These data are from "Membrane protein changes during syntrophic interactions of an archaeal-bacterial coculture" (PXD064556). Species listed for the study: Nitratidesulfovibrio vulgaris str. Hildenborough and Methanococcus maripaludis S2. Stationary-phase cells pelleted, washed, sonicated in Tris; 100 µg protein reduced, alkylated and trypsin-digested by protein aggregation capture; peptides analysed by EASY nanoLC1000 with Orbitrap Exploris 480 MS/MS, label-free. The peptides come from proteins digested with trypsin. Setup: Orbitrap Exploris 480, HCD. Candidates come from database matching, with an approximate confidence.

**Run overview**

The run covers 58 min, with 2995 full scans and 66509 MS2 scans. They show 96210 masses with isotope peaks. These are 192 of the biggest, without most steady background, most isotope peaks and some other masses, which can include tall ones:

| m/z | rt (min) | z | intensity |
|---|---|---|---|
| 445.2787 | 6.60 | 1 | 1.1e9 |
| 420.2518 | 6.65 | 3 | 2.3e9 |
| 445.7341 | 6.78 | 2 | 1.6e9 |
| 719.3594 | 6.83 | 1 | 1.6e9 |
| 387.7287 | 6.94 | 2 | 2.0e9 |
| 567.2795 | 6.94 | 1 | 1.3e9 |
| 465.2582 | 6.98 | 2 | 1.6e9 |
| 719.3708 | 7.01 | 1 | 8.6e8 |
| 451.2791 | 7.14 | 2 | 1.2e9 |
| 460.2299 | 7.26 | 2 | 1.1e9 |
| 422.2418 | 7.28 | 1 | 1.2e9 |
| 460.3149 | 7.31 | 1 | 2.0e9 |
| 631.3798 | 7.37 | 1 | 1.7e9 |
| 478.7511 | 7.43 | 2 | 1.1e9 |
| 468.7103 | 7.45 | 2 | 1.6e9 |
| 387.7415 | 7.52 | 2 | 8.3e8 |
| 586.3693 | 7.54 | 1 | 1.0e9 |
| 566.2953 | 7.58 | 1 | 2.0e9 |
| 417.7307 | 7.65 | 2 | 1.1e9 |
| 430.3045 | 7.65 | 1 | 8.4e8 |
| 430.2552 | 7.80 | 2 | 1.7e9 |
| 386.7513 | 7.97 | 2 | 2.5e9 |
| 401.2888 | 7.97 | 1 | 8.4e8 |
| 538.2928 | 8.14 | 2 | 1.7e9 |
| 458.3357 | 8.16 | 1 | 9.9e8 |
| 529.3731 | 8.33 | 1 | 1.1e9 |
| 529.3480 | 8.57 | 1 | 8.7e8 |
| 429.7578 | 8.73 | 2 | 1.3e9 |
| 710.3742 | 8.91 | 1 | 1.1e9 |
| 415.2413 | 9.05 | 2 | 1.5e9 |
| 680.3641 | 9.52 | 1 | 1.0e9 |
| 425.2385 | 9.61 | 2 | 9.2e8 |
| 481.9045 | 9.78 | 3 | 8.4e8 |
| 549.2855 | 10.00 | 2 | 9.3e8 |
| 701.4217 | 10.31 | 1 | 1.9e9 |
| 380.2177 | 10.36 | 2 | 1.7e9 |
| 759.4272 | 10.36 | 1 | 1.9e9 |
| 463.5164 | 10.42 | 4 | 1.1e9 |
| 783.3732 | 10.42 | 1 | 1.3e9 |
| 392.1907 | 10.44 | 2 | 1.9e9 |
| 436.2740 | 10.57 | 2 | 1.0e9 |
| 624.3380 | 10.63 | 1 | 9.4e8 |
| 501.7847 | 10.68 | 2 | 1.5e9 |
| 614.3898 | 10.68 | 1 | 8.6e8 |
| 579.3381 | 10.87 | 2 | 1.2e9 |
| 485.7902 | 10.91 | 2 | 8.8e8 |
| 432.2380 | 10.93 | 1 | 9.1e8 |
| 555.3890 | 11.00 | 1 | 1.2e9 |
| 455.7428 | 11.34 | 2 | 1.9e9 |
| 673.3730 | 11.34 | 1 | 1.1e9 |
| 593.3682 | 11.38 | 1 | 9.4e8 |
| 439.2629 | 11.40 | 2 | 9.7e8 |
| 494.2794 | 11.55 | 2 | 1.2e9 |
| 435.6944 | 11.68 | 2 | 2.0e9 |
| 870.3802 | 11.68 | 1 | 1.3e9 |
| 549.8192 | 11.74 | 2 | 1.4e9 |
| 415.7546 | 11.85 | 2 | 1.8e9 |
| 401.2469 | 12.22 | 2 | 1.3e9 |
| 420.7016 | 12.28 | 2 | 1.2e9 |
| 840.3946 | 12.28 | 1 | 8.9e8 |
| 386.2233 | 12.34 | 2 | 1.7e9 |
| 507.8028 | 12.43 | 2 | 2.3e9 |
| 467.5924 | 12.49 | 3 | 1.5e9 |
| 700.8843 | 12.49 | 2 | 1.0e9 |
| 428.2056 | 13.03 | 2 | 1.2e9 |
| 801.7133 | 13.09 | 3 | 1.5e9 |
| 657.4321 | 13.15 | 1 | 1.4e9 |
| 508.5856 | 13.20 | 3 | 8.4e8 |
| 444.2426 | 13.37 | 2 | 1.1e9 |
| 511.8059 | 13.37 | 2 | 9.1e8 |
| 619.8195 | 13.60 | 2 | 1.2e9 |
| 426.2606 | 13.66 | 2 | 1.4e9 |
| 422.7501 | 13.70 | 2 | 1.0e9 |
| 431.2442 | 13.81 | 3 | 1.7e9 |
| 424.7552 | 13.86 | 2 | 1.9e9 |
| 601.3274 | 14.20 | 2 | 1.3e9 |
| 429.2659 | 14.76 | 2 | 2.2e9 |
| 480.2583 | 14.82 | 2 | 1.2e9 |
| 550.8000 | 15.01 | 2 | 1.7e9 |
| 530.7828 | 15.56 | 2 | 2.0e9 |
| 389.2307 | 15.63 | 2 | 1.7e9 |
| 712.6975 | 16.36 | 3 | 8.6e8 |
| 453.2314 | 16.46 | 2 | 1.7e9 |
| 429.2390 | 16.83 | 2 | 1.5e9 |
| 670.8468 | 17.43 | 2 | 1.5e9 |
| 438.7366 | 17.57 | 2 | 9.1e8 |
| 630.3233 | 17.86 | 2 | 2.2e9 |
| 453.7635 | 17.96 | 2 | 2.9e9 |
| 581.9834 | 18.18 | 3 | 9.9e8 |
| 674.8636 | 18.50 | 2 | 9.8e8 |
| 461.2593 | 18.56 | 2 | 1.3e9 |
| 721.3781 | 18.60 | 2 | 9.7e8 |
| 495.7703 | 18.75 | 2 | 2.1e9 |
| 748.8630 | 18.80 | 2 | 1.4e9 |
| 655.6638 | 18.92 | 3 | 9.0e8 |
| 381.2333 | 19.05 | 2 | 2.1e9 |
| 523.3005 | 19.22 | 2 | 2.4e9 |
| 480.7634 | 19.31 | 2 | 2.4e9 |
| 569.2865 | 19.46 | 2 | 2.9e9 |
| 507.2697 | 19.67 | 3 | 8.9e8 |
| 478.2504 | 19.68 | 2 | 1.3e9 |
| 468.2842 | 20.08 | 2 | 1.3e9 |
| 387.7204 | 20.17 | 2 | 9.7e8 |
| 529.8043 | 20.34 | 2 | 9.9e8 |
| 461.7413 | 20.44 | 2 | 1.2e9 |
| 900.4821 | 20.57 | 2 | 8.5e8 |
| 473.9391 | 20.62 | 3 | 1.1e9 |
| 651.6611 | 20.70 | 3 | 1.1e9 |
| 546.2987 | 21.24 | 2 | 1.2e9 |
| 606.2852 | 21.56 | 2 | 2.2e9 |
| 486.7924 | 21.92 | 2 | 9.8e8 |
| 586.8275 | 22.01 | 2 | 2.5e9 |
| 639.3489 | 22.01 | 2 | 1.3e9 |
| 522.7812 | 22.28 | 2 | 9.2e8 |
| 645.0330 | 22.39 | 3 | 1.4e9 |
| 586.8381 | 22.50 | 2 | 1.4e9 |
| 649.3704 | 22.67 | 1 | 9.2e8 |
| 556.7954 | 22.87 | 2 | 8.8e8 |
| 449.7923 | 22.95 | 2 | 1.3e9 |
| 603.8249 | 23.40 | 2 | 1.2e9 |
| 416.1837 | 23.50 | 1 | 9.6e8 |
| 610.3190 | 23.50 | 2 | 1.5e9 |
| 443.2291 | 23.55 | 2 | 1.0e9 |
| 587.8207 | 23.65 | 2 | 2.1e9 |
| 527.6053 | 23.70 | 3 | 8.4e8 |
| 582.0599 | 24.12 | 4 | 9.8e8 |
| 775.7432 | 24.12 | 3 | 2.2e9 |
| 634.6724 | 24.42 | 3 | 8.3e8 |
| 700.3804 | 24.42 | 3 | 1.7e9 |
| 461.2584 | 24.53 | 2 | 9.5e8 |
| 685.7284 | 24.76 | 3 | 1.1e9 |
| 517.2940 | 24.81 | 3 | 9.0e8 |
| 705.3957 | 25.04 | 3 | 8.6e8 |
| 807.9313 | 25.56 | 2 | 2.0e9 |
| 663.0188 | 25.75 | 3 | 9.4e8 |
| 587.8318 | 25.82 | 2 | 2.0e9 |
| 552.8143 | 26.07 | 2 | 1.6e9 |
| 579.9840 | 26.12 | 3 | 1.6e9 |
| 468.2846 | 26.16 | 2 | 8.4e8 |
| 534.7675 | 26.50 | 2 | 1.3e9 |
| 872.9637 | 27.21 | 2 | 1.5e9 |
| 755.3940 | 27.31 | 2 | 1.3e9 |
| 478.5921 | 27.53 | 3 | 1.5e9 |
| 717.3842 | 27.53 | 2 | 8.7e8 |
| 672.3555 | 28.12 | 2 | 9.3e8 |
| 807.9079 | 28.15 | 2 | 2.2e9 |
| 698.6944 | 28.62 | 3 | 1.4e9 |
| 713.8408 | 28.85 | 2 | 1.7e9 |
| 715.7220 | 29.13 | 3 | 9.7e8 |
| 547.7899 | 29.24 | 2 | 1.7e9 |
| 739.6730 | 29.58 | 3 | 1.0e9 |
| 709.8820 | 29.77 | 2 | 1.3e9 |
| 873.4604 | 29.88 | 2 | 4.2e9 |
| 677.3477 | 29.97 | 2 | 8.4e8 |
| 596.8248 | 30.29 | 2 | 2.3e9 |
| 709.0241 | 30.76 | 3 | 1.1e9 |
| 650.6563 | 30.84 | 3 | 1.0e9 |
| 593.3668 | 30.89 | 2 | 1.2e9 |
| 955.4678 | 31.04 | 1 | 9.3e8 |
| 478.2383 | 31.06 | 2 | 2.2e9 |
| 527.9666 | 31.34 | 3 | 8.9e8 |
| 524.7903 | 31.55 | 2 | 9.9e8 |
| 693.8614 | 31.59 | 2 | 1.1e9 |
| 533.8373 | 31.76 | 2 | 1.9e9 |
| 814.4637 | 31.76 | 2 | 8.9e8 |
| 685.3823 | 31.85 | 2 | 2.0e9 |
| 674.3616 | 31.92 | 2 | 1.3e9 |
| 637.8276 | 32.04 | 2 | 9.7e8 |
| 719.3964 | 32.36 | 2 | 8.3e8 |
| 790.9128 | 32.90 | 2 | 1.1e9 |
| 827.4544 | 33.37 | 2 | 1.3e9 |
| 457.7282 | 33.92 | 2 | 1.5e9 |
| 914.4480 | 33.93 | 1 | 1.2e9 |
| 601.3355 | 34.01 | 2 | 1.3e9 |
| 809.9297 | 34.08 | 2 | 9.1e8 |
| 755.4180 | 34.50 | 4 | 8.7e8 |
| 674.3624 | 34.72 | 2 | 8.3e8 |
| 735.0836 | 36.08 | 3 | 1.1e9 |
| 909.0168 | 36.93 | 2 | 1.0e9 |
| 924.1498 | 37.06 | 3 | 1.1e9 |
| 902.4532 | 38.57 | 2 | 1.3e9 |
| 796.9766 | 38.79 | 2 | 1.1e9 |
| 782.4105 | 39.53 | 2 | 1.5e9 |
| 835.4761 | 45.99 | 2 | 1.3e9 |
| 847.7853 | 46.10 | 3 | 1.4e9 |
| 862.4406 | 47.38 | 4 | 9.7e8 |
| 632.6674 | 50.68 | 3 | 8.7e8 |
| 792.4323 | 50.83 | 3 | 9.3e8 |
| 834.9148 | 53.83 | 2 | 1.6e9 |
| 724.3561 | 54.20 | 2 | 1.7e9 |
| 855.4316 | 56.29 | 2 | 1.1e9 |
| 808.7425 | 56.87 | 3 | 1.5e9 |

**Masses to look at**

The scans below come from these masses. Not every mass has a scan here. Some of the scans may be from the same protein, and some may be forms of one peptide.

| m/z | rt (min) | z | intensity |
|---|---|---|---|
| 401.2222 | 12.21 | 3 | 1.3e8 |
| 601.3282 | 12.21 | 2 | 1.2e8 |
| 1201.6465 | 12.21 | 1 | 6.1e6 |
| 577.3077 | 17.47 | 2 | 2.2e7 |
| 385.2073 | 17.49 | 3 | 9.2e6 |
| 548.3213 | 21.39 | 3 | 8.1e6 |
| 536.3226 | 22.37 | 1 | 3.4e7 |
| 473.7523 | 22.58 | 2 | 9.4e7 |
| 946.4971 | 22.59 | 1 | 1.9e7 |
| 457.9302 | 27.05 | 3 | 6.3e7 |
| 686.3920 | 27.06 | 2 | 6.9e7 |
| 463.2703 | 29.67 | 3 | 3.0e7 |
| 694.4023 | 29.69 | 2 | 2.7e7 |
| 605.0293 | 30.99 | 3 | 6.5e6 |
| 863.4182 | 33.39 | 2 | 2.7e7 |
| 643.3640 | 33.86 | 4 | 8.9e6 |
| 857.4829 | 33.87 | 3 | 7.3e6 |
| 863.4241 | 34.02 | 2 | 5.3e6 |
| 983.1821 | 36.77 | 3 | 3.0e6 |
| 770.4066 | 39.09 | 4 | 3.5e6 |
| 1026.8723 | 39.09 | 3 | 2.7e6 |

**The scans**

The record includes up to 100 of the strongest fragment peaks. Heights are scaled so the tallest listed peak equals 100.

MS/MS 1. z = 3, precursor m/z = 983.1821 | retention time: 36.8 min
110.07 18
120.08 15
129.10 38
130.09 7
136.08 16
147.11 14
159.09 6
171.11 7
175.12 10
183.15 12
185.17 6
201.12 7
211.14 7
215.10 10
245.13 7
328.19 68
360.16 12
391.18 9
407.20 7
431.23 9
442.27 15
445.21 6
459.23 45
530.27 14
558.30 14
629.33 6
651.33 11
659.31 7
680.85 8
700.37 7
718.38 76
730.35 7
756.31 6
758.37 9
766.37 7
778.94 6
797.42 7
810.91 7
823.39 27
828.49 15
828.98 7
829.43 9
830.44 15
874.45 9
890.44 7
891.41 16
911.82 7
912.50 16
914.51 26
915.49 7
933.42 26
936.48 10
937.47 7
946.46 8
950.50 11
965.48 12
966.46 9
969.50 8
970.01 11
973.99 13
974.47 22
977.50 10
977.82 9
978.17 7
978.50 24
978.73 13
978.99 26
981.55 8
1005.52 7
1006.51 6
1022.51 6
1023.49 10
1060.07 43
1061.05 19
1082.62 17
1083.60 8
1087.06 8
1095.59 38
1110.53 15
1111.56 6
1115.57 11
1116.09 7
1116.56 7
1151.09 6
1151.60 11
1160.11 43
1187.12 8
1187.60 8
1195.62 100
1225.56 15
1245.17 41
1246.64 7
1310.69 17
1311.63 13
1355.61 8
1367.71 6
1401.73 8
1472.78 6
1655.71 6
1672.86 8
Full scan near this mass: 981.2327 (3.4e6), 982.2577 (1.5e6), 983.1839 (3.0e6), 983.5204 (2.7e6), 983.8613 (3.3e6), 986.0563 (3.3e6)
Match: VDLMVAEAYQGDVGKGIVRIDPLTMEK, confident, 99%
Peak labels: 1195.62 (y22^2), 718.38 (y6), 328.19 (b3), 459.23 (b4), 1160.11 (y21^2), 1060.07 (y19^2), 1245.17 (y23^2), 129.10 (y1-H2O), 1095.59 (y20^2), 914.51 (y17^2), 974.47 (b9-H2O), 1310.69 (y24^2), 136.08 (imm(Y)), 828.49 (y15^2), 558.30 (b5), 147.11 (y1), 183.15 (int. PL-CO), 360.16 (int. DLM), 1151.60 (y21-NH3^2), 970.01 (y18-NH3^2), 1115.57 (b21^2), 977.50 (prec-NH3^3), 215.10 (b2), 829.43 (b8), 758.37 (b7), 1187.12 (y22-NH3^2), 1087.06 (y20-NH3^2), 171.11 (int. VA), 245.13 (int. LM), 700.37 (y6-H2O), 911.82 (y25^3), 211.14 (int. PL), 407.20 (y3), 130.09 (y1-NH3), 1151.09 (y21-H2O^2), 778.94 (y14^2), 629.33 (b6)

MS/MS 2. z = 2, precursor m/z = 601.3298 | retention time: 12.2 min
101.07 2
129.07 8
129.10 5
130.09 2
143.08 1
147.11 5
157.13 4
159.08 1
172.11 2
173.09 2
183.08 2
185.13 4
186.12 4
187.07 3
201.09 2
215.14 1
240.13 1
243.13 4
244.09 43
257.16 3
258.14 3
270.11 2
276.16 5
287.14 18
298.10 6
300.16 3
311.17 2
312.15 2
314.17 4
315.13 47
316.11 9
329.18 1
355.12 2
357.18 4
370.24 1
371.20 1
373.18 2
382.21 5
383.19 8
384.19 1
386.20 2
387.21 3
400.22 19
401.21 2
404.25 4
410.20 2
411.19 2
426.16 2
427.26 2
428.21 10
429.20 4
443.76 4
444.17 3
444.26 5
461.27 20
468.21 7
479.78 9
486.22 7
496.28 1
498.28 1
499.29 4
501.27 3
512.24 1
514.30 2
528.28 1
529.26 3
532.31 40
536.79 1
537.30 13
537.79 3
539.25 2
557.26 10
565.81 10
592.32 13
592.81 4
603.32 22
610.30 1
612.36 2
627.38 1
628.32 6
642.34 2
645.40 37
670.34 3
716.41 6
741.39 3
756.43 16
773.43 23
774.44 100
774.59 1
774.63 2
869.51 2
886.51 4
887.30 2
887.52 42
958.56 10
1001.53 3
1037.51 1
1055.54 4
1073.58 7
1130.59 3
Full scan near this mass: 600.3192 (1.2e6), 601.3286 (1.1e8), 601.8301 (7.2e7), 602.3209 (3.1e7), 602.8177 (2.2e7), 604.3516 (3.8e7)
Match: AGDAIEIAGKEK, confident, 99%
Peak labels: 774.44 (y7), 315.13 (b4), 244.09 (b3), 887.52 (y8), 532.31 (y5), 645.40 (y6), 461.27 (y4), 400.22 (a5), 287.14 (a4), 756.43 (y7-H2O), 592.32 (prec-H2O^2), 537.30 (y10^2), 565.81 (y11^2), 557.26 (b6), 958.56 (y9), 428.21 (b5), 479.78 (y9^2), 129.07 (b2), 1073.58 (y10), 147.11 (y1), 129.10 (y1-H2O), 444.26 (y8^2), 276.16 (y2), 186.12 (int. GK), 357.18 (int. GDAI), 243.13 (int. IE), 157.13 (int. AI-CO), 1055.54 (b11), 185.13 (int. AI), 592.81 (prec-NH3^2), 314.17 (int. AIE), 404.25 (y3), 670.34 (b7), 1130.59 (y11), 257.16 (int. AGK), 300.16 (int. DAI), 187.07 (int. DA), 258.14 (y2-H2O), 386.20 (int. AGKE), 130.09 (y1-NH3), 539.25 (b6-H2O), 514.30 (y5-H2O), 427.26 (int. AIEI), 869.51 (y8-H2O), 410.20 (b5-H2O), 101.07 (a2), 627.38 (y6-H2O), 370.24 (int. IAGK), 371.20 (int. EIAG), 215.14 (int. IE-CO), 159.08 (int. DA-CO), 528.28 (b11^2)

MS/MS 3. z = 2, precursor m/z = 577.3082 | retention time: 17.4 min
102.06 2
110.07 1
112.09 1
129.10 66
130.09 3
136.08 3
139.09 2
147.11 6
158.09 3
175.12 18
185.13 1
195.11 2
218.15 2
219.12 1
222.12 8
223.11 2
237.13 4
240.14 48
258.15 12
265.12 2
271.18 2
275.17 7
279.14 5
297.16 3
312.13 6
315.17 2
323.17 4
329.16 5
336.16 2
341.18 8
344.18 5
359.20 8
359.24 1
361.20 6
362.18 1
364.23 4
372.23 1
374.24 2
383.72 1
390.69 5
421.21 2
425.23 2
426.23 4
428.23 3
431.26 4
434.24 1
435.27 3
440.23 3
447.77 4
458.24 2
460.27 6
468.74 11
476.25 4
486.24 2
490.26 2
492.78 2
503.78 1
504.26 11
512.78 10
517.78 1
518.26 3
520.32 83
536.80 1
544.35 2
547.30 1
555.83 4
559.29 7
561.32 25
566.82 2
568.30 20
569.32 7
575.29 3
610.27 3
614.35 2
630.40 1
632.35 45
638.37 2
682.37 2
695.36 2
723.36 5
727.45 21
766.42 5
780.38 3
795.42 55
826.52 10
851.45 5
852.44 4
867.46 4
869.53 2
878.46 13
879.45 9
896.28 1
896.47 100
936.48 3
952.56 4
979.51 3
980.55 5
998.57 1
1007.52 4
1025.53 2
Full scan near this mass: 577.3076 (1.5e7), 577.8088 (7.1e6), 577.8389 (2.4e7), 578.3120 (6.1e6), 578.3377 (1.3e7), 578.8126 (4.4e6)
Match: EKTYATVWR, confident, 99%
Peak labels: 896.47 (y7), 795.42 (y6), 240.14 (b2-H2O), 632.35 (y5), 561.32 (y4), 568.30 (prec-H2O^2), 175.12 (y1), 878.46 (y7-H2O), 258.15 (b2), 512.78 (y8^2), 359.20 (b3), 341.18 (b3-H2O), 361.20 (y2), 460.27 (y3), 344.18 (y2-NH3), 237.13 (int. TY-CO), 575.29 (b5-H2O), 158.09 (y1-NH3), 136.08 (imm(Y)), 458.24 (int. ATVW), 614.35 (y5-H2O), 265.12 (int. TY), 336.16 (int. TYA), 102.06 (a1), 503.78 (y8-H2O^2), 112.09 (imm(R-NH3))
Likely interfering peptide: DGRVPLQTLR (2+, m/z 577.84): 329.16 (b3), 428.23 (b4), 630.40 (y5), 638.37 (b6), 727.45 (y6), 766.42 (b7), 826.52 (y7), 980.55 (b9)

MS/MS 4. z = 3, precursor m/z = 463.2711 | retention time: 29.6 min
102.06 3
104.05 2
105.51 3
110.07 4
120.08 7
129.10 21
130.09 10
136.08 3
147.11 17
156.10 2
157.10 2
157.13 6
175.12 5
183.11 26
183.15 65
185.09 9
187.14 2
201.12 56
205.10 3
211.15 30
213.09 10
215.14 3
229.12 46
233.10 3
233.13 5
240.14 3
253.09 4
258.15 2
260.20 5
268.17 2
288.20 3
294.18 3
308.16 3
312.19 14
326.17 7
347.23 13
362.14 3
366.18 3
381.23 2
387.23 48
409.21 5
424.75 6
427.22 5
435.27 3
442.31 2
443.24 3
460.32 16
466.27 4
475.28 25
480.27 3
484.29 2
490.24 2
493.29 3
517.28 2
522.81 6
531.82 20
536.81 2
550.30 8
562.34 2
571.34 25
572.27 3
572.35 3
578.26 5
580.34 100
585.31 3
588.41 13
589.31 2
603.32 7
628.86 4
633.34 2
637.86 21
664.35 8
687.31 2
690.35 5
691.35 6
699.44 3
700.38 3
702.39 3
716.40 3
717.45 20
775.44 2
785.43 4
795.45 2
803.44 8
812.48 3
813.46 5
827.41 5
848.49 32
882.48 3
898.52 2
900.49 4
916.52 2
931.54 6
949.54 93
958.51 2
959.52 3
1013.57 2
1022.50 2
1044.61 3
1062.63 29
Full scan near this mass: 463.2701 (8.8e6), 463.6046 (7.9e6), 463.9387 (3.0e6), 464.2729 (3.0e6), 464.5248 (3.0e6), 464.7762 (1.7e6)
Match: IDPLTMEKLSLK, tentative, 50%; IDPLTMEKLSIK, tentative, 50%
These differ only by I and L, which have the same mass.
Peak labels for the first candidate: 580.34 (y10^2), 949.54 (y8), 183.15 (int. PL-CO), 201.12 (a2), 387.23 (y10^3), 229.12 (b2), 848.49 (y7), 211.15 (int. PL), 1062.63 (y9), 571.34 (y10-H2O^2), 475.28 (y8^2), 637.86 (y11^2), 129.10 (y1-H2O), 717.45 (y6), 531.82 (y9^2), 147.11 (y1), 460.32 (y4), 312.19 (int. PLT), 588.41 (y5), 347.23 (y3), 213.09 (int. DP), 130.09 (y1-NH3), 185.09 (int. DP-CO), 326.17 (b3), 931.54 (y8-H2O), 424.75 (y7^2), 522.81 (y9-H2O^2), 427.22 (int. DPLT), 260.20 (y2), 466.27 (y8-H2O^2), 628.86 (y11-H2O^2), 215.14 (int. LT), 443.24 (int. PLTM), 1044.61 (y9-H2O), 294.18 (int. PLT-H2O), 699.44 (y6-H2O), 572.27 (int. PLTME), 362.14 (int. TME), 240.14 (int. EK-H2O), 233.10 (int. TM), 102.06 (imm(E)), 205.10 (int. TM-CO), 308.16 (b3-H2O), 104.05 (imm(M)), 258.15 (int. EK), 442.31 (y4-H2O), 187.14 (int. LT-CO), 490.24 (int. TMEK)

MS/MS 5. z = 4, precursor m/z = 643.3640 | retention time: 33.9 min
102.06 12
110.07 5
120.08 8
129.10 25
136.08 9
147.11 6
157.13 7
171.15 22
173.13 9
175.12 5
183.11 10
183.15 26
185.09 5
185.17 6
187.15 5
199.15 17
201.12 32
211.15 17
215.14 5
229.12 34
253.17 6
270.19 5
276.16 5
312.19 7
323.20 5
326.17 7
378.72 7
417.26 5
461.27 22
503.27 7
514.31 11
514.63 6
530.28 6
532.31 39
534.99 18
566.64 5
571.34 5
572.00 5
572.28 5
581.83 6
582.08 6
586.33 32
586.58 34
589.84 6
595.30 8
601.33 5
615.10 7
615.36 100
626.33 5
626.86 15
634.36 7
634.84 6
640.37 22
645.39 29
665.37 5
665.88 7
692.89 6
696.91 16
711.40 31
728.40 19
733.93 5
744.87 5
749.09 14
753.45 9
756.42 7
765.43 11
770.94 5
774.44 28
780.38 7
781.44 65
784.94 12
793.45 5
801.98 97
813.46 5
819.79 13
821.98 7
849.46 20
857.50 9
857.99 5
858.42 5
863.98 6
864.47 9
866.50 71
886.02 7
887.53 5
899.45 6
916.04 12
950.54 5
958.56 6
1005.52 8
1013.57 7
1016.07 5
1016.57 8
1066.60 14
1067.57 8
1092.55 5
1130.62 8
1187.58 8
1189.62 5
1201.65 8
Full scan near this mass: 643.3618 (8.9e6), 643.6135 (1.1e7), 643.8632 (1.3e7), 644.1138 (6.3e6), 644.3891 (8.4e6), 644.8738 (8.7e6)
Match: IDPLTMEKLSLKAGDAIEIAGKEK, tentative, 50%; IDPLTMEKLSIKAGDAIEIAGKEK, tentative, 50%
These differ only by I and L, which have the same mass.
Peak labels for the first candidate: 781.44 (y22^3), 532.31 (y5), 586.58 (y22^4 M+1), 229.12 (b2), 201.12 (a2), 586.33 (y22^4), 711.40 (y20^3), 645.39 (y6), 774.44 (y7), 129.10 (y1-H2O), 461.27 (y4), 749.09 (y21^3), 1066.60 (y20^2), 819.79 (y23^3), 102.06 (imm(E)), 514.31 (y5-H2O), 765.43 (y15^2), 1201.65 (y12), 1130.62 (y11), 1016.57 (y19^2 M+1), 326.17 (b3), 756.42 (y7-H2O), 312.19 (int. PLT), 821.98 (y16^2), 378.72 (y7-H2O^2), 886.02 (y17^2), 958.56 (y9), 147.11 (y1), 601.33 (y12^2), 887.53 (y8), 1016.07 (y19^2), 323.20 (y6^2), 665.37 (y13^2), 276.16 (y2), 813.46 (y16-NH3^2), 950.54 (y18^2), 572.28 (int. PLTME)

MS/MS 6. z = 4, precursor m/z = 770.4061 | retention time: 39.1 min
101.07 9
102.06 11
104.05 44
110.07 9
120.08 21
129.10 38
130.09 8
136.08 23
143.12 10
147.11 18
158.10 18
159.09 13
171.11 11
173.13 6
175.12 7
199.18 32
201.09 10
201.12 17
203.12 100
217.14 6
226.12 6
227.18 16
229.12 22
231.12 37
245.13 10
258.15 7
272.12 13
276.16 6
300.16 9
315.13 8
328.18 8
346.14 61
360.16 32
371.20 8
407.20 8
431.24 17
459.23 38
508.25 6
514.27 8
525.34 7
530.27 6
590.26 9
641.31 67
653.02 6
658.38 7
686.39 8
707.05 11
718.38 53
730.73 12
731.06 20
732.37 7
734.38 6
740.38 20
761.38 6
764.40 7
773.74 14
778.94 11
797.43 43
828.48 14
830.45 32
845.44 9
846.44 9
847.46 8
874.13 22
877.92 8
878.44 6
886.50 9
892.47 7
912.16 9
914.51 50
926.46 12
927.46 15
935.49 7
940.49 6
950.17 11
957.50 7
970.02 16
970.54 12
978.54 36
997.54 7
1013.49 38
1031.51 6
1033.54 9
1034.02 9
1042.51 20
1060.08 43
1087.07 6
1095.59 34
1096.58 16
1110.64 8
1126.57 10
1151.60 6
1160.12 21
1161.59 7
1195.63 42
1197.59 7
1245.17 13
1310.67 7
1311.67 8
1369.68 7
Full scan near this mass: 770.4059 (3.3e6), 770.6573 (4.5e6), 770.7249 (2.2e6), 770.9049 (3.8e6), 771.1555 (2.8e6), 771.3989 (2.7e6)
Compared with scan 1, this peptide measures about 131.07 Da heavier. Recurring here: that scan's y15^2, y17^2, y19^2, y20^2, y21^2, y22^2, y23^2 and y24^2.
Match: MVDLMVAEAYQGDVGKGIVRIDPLTMEK, confident, 99%
Peak labels: 203.12 (a2), 346.14 (b3), 718.38 (y6), 914.51 (y17^2), 104.05 (imm(M)), 797.43 (y22^3), 1060.08 (y19^2), 1195.63 (y22^2), 459.23 (b4), 129.10 (y1-H2O), 231.12 (b2), 978.54 (y18^2), 1095.59 (y20^2), 830.45 (y23^3), 360.16 (int. DLM), 136.08 (imm(Y)), 229.12 (int. DL), 874.13 (y24^3), 1160.12 (y21^2), 147.11 (y1), 201.12 (int. DL-CO), 970.02 (y18-NH3^2), 773.74 (y21^3), 828.48 (y15^2), 272.12 (int. AEA), 1245.17 (y23^2), 730.73 (y20^3), 950.17 (y26^3), 171.11 (int. VA), 778.94 (y14^2), 102.06 (imm(E)), 707.05 (y19^3), 201.09 (int. AE), 143.12 (int. VA-CO), 245.13 (int. LM), 300.16 (int. VAE), 101.07 (imm(Q)), 590.26 (b5), 130.09 (y1-NH3), 407.20 (y3), 371.20 (int. VAEA), 686.39 (y12^2), 258.15 (y2-H2O), 1310.67 (y24^2), 276.16 (y2), 1151.60 (y21-NH3^2), 508.25 (y4), 217.14 (int. LM-CO), 1087.07 (y20-NH3^2)

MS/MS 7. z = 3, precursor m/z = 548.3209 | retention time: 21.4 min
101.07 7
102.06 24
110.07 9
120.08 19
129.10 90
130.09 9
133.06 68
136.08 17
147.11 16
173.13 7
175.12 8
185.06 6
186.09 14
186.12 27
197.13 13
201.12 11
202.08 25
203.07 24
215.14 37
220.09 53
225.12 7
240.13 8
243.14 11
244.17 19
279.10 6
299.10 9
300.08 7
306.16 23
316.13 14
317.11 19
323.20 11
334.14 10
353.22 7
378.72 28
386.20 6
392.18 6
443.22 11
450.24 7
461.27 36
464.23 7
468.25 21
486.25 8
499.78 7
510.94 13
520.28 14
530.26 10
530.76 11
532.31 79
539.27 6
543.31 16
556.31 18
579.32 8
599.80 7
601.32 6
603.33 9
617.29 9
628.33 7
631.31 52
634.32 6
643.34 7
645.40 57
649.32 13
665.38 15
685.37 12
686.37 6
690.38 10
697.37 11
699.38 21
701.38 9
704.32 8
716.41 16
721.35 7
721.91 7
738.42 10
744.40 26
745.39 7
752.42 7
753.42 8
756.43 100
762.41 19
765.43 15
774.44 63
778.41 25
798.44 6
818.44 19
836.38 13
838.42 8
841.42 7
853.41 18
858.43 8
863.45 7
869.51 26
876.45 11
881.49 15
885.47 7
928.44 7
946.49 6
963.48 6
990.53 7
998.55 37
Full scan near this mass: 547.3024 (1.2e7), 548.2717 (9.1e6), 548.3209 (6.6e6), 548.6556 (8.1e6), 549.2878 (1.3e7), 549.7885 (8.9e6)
Match: LSLKAGDAIEIAGKEK, tentative, 50%; LSIKAGDAIEIAGKEK, tentative, 50%
These differ only by I and L, which have the same mass.
Peak labels for the first candidate: 756.43 (b8), 129.10 (y1-H2O), 532.31 (y5), 774.44 (y7), 645.40 (y6), 998.55 (b10), 461.27 (y4), 378.72 (b8^2), 869.51 (b9), 102.06 (imm(E)), 147.11 (y1), 765.43 (y15^2), 665.38 (y13^2), 201.12 (b2), 323.20 (y6^2), 738.42 (b8-H2O), 130.09 (y1-NH3), 173.13 (a2), 721.91 (y14^2), 499.78 (b10^2), 601.32 (y12^2), 386.20 (int. AGKE)
Likely interfering peptide: ELKDYLNSN (2+, m/z 548.27): 133.06 (y1), 220.09 (y2), 243.14 (b2), 334.14 (y3), 649.32 (b5), 762.41 (b6), 853.41 (y7), 876.45 (b7), 963.48 (b8)

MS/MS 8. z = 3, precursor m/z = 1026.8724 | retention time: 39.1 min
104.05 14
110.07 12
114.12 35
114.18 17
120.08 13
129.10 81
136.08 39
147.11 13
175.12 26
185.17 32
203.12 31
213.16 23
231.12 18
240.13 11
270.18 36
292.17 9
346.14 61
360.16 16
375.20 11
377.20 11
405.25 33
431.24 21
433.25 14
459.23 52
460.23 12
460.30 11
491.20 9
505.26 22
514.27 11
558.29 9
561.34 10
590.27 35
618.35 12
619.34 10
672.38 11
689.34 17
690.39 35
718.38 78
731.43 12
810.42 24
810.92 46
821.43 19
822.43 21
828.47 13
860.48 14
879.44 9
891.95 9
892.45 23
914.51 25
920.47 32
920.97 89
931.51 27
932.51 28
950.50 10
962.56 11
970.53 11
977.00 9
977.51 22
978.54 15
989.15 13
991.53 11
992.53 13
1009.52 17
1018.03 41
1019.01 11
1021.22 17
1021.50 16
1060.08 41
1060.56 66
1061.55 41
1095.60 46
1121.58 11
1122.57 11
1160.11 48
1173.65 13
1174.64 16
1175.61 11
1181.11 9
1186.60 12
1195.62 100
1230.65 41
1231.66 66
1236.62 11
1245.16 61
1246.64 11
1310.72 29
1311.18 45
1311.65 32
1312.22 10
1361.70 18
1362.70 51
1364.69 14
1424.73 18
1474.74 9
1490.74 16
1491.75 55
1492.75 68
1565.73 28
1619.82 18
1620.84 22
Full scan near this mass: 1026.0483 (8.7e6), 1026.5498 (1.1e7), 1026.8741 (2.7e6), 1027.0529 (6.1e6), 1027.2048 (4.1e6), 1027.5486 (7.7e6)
The same neutral mass as scan 6, at another charge and at about the same time. Recurring here: scan 6's y6, y17^2, y18^2, y19^2, y20^2, y21^2, y22^2 and y23^2.
Match: MVDLMVAEAYQGDVGKGIVRIDPLTMEK, fairly confident, 90%
Peak labels: 1195.62 (y22^2), 129.10 (y1-H2O), 718.38 (y6), 1245.16 (y23^2), 346.14 (b3), 459.23 (b4), 1160.11 (y21^2), 1095.60 (y20^2), 1060.08 (y19^2), 136.08 (imm(Y)), 590.27 (b5), 203.12 (a2), 914.51 (y17^2), 1424.73 (y26^2), 231.12 (b2), 689.34 (b6), 360.16 (int. DLM), 978.54 (y18^2), 104.05 (imm(M)), 147.11 (y1), 1181.11 (b22^2)
Likely interfering peptide: VIGYKEMGLEAELIQMAR (2+, m/z 1026.05): 175.12 (y1), 213.16 (b2), 270.18 (b3), 377.20 (y3), 433.25 (b4), 505.26 (y4), 618.35 (y5), 690.39 (b6), 731.43 (y6), 821.43 (b7), 931.51 (y8), 991.53 (b9), 1230.65 (y11), 1361.70 (y12), 1490.74 (y13)

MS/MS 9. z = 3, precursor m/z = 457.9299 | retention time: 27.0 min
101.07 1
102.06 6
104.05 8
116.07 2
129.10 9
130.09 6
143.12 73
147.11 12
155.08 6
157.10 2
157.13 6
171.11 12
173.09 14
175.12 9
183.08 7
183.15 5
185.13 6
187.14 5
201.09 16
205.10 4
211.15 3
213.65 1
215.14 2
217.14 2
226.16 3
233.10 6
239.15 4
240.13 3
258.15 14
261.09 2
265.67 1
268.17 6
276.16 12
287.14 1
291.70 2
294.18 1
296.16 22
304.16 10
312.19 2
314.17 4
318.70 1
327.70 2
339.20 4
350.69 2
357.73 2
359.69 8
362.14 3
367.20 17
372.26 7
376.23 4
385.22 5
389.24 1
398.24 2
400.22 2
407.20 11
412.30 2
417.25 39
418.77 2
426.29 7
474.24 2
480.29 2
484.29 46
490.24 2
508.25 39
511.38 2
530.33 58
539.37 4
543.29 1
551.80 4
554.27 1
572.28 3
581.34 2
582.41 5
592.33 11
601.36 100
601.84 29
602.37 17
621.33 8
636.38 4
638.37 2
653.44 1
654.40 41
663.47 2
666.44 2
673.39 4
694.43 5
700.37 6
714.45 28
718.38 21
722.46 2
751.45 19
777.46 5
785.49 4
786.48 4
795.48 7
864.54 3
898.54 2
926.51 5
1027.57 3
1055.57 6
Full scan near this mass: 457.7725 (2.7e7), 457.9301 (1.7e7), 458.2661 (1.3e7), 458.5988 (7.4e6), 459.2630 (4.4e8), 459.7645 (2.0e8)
Against scan 1, this peptide measures about 1575.76 Da lighter. Recurring here: scan 1's y1, y3 and y6. Shifted by that mass, divided by the ion's charge: scan 1's b21^2 to 327.70 (b6^2 here).
Match: GIVRIDPLTMEK, confident, 99%
Peak labels: 143.12 (a2), 484.29 (int. VRID), 654.40 (b6), 508.25 (y4), 718.38 (y6), 751.45 (b7), 258.15 (y2-H2O), 171.11 (b2), 276.16 (y2), 147.11 (y1), 407.20 (y3), 592.33 (y10-H2O^2), 129.10 (y1-H2O), 104.05 (imm(M)), 621.33 (y5), 359.69 (y6^2), 426.29 (b4), 130.09 (y1-NH3), 700.37 (y6-H2O), 102.06 (imm(E)), 385.22 (int. RID), 551.80 (y9^2), 376.23 (b7^2), 636.38 (b6-H2O), 539.37 (b5), 362.14 (int. TME), 864.54 (b8), 572.28 (int. PLTME), 490.24 (y4-H2O), 327.70 (b6^2), 511.38 (a5), 350.69 (y6-H2O^2), 312.19 (int. PLT), 294.18 (int. PLT-H2O), 318.70 (b6-H2O^2), 543.29 (y9-NH3^2), 213.65 (b4^2)
Likely interfering peptide: EALALLER (2+, m/z 457.77): 175.12 (y1), 201.09 (b2), 304.16 (y2), 314.17 (b3), 417.25 (y3), 530.33 (y4), 714.45 (y6), 785.49 (y7)

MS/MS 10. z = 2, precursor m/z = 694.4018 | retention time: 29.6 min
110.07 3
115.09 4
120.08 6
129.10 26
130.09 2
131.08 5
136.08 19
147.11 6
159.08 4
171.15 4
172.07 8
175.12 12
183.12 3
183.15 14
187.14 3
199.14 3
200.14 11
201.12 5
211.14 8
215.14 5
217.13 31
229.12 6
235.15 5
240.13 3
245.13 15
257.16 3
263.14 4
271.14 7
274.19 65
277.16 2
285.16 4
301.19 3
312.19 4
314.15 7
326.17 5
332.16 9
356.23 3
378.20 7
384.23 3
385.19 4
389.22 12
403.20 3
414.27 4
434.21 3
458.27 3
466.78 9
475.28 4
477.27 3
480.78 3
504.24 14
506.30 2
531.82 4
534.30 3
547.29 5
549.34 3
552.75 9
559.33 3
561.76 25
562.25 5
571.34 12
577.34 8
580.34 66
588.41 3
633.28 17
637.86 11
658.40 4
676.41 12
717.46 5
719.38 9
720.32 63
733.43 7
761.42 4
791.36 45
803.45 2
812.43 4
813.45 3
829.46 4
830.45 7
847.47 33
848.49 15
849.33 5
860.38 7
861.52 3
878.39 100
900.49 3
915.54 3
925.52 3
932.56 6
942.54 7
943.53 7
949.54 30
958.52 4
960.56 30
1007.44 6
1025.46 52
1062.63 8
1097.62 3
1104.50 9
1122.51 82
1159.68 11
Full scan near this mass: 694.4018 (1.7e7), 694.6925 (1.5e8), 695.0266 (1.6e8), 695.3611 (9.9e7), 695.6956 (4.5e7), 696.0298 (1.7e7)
Match: IDPLTMEKLSLK, tentative, 50%; IDPLTMEKLSIK, tentative, 50%
These differ only by I and L, which have the same mass.
Peak labels for the first candidate: 580.34 (y10^2), 949.54 (y8), 129.10 (y1-H2O), 848.49 (y7), 571.34 (y10-H2O^2), 637.86 (y11^2), 1159.68 (y10), 1062.63 (y9), 229.12 (b2), 147.11 (y1), 201.12 (a2), 326.17 (b3), 475.28 (y8^2), 531.82 (y9^2), 588.41 (y5), 130.09 (y1-NH3)
Likely interfering peptide: AKTLYVGNLPFSASEDDVR (3+, m/z 694.69): 175.12 (y1), 200.14 (b2), 274.19 (y2), 301.19 (b3), 389.22 (y3), 414.27 (b4), 504.24 (y4), 577.34 (b5), 676.41 (b6), 720.32 (y6), 733.43 (b7), 791.36 (y7), 847.47 (b8), 878.39 (y8), 960.56 (b9), 1025.46 (y9), 1122.51 (y10)

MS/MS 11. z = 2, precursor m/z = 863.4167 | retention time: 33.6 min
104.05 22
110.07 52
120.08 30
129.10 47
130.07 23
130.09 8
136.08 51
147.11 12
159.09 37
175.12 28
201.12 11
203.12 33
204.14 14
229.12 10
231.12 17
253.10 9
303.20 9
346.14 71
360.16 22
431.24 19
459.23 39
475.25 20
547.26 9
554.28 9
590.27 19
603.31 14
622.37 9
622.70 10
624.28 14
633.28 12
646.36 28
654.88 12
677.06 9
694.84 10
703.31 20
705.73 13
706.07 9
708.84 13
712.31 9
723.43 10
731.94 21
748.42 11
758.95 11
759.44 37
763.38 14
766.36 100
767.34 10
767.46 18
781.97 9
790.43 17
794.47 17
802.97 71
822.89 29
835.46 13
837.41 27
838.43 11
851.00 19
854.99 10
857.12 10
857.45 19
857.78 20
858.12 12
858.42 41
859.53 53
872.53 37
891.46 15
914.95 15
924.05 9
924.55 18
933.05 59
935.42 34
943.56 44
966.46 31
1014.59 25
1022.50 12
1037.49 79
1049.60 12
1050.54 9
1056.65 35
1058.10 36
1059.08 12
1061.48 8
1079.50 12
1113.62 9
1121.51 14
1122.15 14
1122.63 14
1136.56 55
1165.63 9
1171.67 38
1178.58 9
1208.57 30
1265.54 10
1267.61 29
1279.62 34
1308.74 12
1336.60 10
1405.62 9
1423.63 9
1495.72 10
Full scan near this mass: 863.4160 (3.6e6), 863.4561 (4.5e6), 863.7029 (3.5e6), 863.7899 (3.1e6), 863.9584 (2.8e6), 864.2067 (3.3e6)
Against scan 6, this peptide measures about 1352.78 Da lighter. Shared peaks include scan 6's b2, b3, b4, b5 and y1.
Match: MVDLMVAEAYQGDVGK, confident, 99%
Peak labels: 1037.49 (y10), 346.14 (b3), 1136.56 (y11), 136.08 (imm(Y)), 129.10 (y1-H2O), 459.23 (b4), 203.12 (a2), 966.46 (y9), 1267.61 (y12), 837.41 (y8), 104.05 (imm(M)), 360.16 (int. DLM), 475.25 (y5), 590.27 (b5), 431.24 (a4), 231.12 (b2), 204.14 (y2), 603.31 (y6), 147.11 (y1), 1495.72 (y14), 1405.62 (b13-H2O), 1423.63 (b13), 303.20 (y3), 130.09 (y1-NH3)
Likely interfering peptide: AGSYRVEGDWSGASYFLAAGAVGPRPVRVEGLR (4+, m/z 863.46): 175.12 (y1), 763.38 (b7), 935.42 (b9), 1121.51 (b10), 1336.60 (b13)

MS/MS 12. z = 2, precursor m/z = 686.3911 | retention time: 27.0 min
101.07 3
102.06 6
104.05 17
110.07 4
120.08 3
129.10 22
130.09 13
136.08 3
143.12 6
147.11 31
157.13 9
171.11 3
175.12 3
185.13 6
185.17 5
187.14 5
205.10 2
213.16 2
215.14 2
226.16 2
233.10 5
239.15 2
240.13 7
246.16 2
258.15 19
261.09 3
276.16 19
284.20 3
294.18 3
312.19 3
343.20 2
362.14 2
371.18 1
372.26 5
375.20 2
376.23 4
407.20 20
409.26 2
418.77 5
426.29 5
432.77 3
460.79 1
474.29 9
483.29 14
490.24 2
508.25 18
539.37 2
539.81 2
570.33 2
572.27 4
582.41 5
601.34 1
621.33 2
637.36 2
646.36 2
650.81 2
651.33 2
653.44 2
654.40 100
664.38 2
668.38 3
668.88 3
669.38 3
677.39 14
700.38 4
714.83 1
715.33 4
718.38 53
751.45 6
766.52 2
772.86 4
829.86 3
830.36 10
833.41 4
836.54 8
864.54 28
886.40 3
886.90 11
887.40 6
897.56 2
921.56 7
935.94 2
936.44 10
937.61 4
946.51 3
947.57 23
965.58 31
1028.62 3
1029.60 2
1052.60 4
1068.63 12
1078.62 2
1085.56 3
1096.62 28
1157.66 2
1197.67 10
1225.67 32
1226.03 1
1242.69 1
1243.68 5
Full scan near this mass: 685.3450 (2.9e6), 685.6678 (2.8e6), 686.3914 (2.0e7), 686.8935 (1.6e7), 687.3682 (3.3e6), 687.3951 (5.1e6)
The same neutral mass as scan 9, at another charge and at about the same time. The peaks in common include that scan's b7^2, b8, y1, y2, y3, y4, y5 and y6.
Match: GIVRIDPLTMEK, confident, 99%
Peak labels: 654.40 (b6), 718.38 (y6), 1225.67 (b11), 965.58 (b9), 147.11 (y1), 1096.62 (b10), 864.54 (b8), 947.57 (b9-H2O), 129.10 (y1-H2O), 407.20 (y3), 258.15 (y2-H2O), 276.16 (y2), 508.25 (y4), 104.05 (imm(M)), 677.39 (prec-H2O^2), 483.29 (b9^2), 130.09 (y1-NH3), 1068.63 (a10), 1197.67 (a11), 474.29 (b9-H2O^2), 836.54 (a8), 751.45 (b7), 143.12 (a2), 102.06 (imm(E)), 185.17 (int. IV-CO), 426.29 (b4), 187.14 (int. LT-CO), 233.10 (int. TM), 700.38 (y6-H2O), 833.41 (y7), 376.23 (b7^2), 261.09 (int. ME), 312.19 (int. PLT), 432.77 (b8^2), 171.11 (b2), 946.51 (y8), 1085.56 (y9-NH3), 294.18 (int. PLT-H2O), 1078.62 (b10-H2O), 205.10 (int. TM-CO), 215.14 (int. LT), 362.14 (int. TME), 213.16 (int. IV), 539.81 (b10-H2O^2), 490.24 (y4-H2O), 621.33 (y5), 539.37 (b5), 409.26 (b4-NH3), 601.34 (y10^2)

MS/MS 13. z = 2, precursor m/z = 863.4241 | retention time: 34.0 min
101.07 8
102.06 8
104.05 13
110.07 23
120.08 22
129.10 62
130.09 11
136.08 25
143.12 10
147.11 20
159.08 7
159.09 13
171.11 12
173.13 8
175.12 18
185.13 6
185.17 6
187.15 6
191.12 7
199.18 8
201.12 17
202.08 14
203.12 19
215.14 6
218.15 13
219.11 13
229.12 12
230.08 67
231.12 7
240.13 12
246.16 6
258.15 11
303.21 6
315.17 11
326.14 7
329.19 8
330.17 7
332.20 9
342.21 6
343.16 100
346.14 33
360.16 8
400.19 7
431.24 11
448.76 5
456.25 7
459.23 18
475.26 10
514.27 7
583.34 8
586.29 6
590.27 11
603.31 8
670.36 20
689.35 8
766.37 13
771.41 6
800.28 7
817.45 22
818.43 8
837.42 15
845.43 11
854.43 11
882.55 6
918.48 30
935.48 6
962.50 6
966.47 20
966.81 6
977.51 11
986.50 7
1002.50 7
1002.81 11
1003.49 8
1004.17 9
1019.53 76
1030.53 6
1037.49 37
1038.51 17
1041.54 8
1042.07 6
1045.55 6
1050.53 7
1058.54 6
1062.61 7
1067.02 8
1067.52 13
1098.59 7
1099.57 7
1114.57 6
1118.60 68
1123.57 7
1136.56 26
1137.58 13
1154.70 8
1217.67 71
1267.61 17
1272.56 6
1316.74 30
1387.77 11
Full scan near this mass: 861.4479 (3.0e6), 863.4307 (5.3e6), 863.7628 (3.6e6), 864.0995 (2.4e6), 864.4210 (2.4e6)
Same precursor as scan 11 and at about the same time. Recurring here: scan 11's y3, y5, y6, y8, y9, y10, y11 and y12.
Match: MVDLMVAEAYQGDVGK, fairly confident, 90%
Peak labels: 129.10 (y1-H2O), 1037.49 (y10), 346.14 (b3), 1136.56 (y11), 136.08 (imm(Y)), 966.47 (y9), 147.11 (y1), 203.12 (a2), 459.23 (b4), 1267.61 (y12), 837.42 (y8), 766.37 (y7), 104.05 (imm(M)), 590.27 (b5), 431.24 (a4), 130.09 (y1-NH3), 475.26 (y5), 101.07 (imm(Q)), 689.35 (b6), 102.06 (imm(E)), 603.31 (y6), 360.16 (int. DLM), 231.12 (b2), 400.19 (int. QGDV), 303.21 (y3), 586.29 (y6-NH3)

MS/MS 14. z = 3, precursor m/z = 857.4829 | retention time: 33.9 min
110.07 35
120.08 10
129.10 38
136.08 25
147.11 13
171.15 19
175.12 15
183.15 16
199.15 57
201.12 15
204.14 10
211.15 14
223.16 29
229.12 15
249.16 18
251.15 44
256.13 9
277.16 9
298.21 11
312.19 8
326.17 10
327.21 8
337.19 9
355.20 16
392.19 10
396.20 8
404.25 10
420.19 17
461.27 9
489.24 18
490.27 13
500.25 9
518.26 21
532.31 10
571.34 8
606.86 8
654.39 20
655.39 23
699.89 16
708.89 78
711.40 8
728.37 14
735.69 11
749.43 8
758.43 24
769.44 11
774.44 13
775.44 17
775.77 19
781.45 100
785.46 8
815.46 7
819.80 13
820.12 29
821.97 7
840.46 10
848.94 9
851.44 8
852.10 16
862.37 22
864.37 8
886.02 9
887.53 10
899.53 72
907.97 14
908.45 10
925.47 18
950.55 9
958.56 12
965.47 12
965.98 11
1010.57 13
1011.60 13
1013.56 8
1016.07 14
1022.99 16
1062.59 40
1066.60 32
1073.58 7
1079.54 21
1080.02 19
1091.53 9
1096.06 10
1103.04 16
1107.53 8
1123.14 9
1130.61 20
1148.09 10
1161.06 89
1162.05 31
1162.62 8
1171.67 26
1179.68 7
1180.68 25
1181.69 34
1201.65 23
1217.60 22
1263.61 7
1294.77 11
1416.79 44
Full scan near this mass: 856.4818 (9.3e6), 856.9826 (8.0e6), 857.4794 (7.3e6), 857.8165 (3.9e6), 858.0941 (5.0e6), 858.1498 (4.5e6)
Match: IDPLTMEKLSLKAGDAIEIAGKEK, tentative, 50%; IDPLTMEKLSIKAGDAIEIAGKEK, tentative, 50%
These differ only by I and L, which have the same mass.
Peak labels for the first candidate: 781.45 (y22^3), 129.10 (y1-H2O), 1066.60 (y20^2), 1171.67 (y22^2), 1201.65 (y12), 1130.61 (y11), 229.12 (b2), 201.12 (a2), 1016.07 (y19^2), 774.44 (y7), 147.11 (y1), 958.56 (y9), 887.53 (y8), 532.31 (y5), 404.25 (y3), 326.17 (b3), 886.02 (y17^2), 1123.14 (y21^2), 950.55 (y18^2), 461.27 (y4), 749.43 (b14^2), 821.97 (y16^2), 1073.58 (y10)

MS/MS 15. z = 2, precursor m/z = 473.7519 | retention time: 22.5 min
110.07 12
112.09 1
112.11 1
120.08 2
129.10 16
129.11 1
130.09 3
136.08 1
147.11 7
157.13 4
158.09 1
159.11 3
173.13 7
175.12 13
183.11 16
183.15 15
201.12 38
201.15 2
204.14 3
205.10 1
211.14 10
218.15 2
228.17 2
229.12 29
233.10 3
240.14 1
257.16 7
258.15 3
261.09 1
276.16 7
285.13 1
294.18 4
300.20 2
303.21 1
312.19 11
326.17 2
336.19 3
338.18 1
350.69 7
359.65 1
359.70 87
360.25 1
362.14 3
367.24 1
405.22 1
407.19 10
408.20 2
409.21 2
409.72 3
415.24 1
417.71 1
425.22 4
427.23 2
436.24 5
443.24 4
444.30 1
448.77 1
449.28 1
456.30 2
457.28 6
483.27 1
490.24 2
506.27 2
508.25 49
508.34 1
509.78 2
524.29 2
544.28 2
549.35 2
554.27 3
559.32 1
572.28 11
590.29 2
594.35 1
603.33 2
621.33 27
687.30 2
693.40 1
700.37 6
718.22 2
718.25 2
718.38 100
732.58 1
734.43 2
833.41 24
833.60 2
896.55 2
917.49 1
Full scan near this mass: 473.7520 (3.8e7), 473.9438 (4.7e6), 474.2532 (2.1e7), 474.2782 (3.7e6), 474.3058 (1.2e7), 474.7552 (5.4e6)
Against scan 12, the neutral mass is about 425.28 Da lighter. Shared peaks include that scan's y1, y2, y3, y4, y5, y6 and y7. Moved by the same mass: scan 12's b6 to 229.12 (b2 here), b7 to 326.17 (b3 here).
Match: IDPLTMEK, confident, 99%
Peak labels: 718.38 (y6), 359.70 (y6^2), 508.25 (y4), 201.12 (a2), 229.12 (b2), 621.33 (y5), 833.41 (y7), 129.10 (y1-H2O), 183.15 (int. PL-CO), 572.28 (int. PLTME), 312.19 (int. PLT), 407.19 (y3), 211.14 (int. PL), 276.16 (y2), 147.11 (y1), 350.69 (y6-H2O^2), 700.37 (y6-H2O), 443.24 (int. PLTM), 294.18 (int. PLT-H2O), 258.15 (y2-H2O), 233.10 (int. TM), 130.09 (y1-NH3), 326.17 (b3), 490.24 (y4-H2O), 408.20 (y7-H2O^2), 261.09 (int. ME), 205.10 (int. TM-CO)
Likely interfering peptide: SLHSVPLHFVVKG (3+, m/z 473.94): 204.14 (y2), 303.21 (y3), 338.18 (b3), 524.29 (b5), 734.43 (b7)

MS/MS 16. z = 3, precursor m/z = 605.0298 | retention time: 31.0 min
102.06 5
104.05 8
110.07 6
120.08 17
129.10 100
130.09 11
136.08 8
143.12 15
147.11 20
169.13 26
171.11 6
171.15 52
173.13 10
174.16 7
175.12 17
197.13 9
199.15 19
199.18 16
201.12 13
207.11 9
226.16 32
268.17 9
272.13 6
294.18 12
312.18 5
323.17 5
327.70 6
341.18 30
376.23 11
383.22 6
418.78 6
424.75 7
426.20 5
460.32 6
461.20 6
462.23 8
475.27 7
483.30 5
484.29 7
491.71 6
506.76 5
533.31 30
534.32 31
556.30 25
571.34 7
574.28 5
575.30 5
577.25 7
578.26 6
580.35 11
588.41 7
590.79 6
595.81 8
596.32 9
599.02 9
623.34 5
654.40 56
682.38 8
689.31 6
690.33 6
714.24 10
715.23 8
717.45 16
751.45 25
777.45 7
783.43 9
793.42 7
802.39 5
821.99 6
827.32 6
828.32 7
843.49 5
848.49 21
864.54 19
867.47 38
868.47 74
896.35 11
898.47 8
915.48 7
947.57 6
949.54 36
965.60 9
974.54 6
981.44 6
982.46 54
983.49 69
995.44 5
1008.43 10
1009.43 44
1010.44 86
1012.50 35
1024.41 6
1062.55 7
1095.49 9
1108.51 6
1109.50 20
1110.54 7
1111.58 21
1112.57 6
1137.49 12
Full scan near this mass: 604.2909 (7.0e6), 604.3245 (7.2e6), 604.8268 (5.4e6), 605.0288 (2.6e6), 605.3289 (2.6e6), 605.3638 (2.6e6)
Match: GIVRIDPLTMEKLSLK, tentative, 50%; GIVRIDPLTMEKLSIK, tentative, 50%
These differ only by I and L, which have the same mass.
Peak labels for the first candidate: 129.10 (y1-H2O), 654.40 (b6), 949.54 (y8), 751.45 (b7), 848.49 (y7), 147.11 (y1), 864.54 (b8), 717.45 (y6), 143.12 (a2), 580.35 (y10^2), 376.23 (b7^2), 130.09 (y1-NH3), 599.02 (prec-H2O^3), 104.05 (imm(M)), 424.75 (y7^2), 588.41 (y5), 475.27 (y8^2), 484.29 (int. VRID), 571.34 (y10-H2O^2), 777.45 (b14^2), 460.32 (y4), 821.99 (y14^2), 947.57 (b9-H2O), 171.11 (b2), 327.70 (b6^2), 483.30 (b9^2), 102.06 (imm(E))

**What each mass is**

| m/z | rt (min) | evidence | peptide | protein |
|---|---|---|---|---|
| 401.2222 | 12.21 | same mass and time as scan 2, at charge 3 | AGDAIEIAGKEK | CDC48 cell division cycle protein family member (Q6M0U2) |
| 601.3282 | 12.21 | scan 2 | AGDAIEIAGKEK | CDC48 cell division cycle protein family member (Q6M0U2) |
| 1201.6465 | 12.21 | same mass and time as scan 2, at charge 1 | AGDAIEIAGKEK | CDC48 cell division cycle protein family member (Q6M0U2) |
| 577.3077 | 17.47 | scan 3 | EKTYATVWR | CDC48 cell division cycle protein family member (Q6M0U2) |
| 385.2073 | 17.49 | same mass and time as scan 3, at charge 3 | EKTYATVWR | CDC48 cell division cycle protein family member (Q6M0U2) |
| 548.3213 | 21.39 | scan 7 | LSLKAGDAIEIAGKEK (I or L uncertain) | CDC48 cell division cycle protein family member (Q6M0U2) |
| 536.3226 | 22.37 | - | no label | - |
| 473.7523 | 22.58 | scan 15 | IDPLTMEK | CDC48 cell division cycle protein family member (Q6M0U2) |
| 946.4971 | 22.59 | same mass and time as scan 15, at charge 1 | IDPLTMEK | CDC48 cell division cycle protein family member (Q6M0U2) |
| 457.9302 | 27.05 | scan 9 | GIVRIDPLTMEK | CDC48 cell division cycle protein family member (Q6M0U2) |
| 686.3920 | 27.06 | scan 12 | GIVRIDPLTMEK | CDC48 cell division cycle protein family member (Q6M0U2) |
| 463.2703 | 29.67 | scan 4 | IDPLTMEKLSLK (I or L uncertain) | CDC48 cell division cycle protein family member (Q6M0U2) |
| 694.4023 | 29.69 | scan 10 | IDPLTMEKLSLK (I or L uncertain) | CDC48 cell division cycle protein family member (Q6M0U2) |
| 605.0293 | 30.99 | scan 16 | GIVRIDPLTMEKLSLK (I or L uncertain) | CDC48 cell division cycle protein family member (Q6M0U2) |
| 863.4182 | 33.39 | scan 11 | MVDLMVAEAYQGDVGK | CDC48 cell division cycle protein family member (Q6M0U2) |
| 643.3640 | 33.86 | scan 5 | IDPLTMEKLSLKAGDAIEIAGKEK (I or L uncertain) | CDC48 cell division cycle protein family member (Q6M0U2) |
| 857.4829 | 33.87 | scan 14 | IDPLTMEKLSLKAGDAIEIAGKEK (I or L uncertain) | CDC48 cell division cycle protein family member (Q6M0U2) |
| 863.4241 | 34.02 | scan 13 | MVDLMVAEAYQGDVGK | CDC48 cell division cycle protein family member (Q6M0U2) |
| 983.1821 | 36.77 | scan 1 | VDLMVAEAYQGDVGKGIVRIDPLTMEK | CDC48 cell division cycle protein family member (Q6M0U2) |
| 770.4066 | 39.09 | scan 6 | MVDLMVAEAYQGDVGKGIVRIDPLTMEK | CDC48 cell division cycle protein family member (Q6M0U2) |
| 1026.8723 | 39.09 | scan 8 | MVDLMVAEAYQGDVGKGIVRIDPLTMEK | CDC48 cell division cycle protein family member (Q6M0U2) |

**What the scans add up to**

- Scans 1, 2, 3, 4, 5, 6, 7, 8, 9, 10, 11, 12, 13, 14, 15 and 16: 11 peptides of CDC48 cell division cycle protein family member (MMP0176, Q6M0U2, Methanococcus maripaludis). These scans cover residues 1-51 of its 788 residues.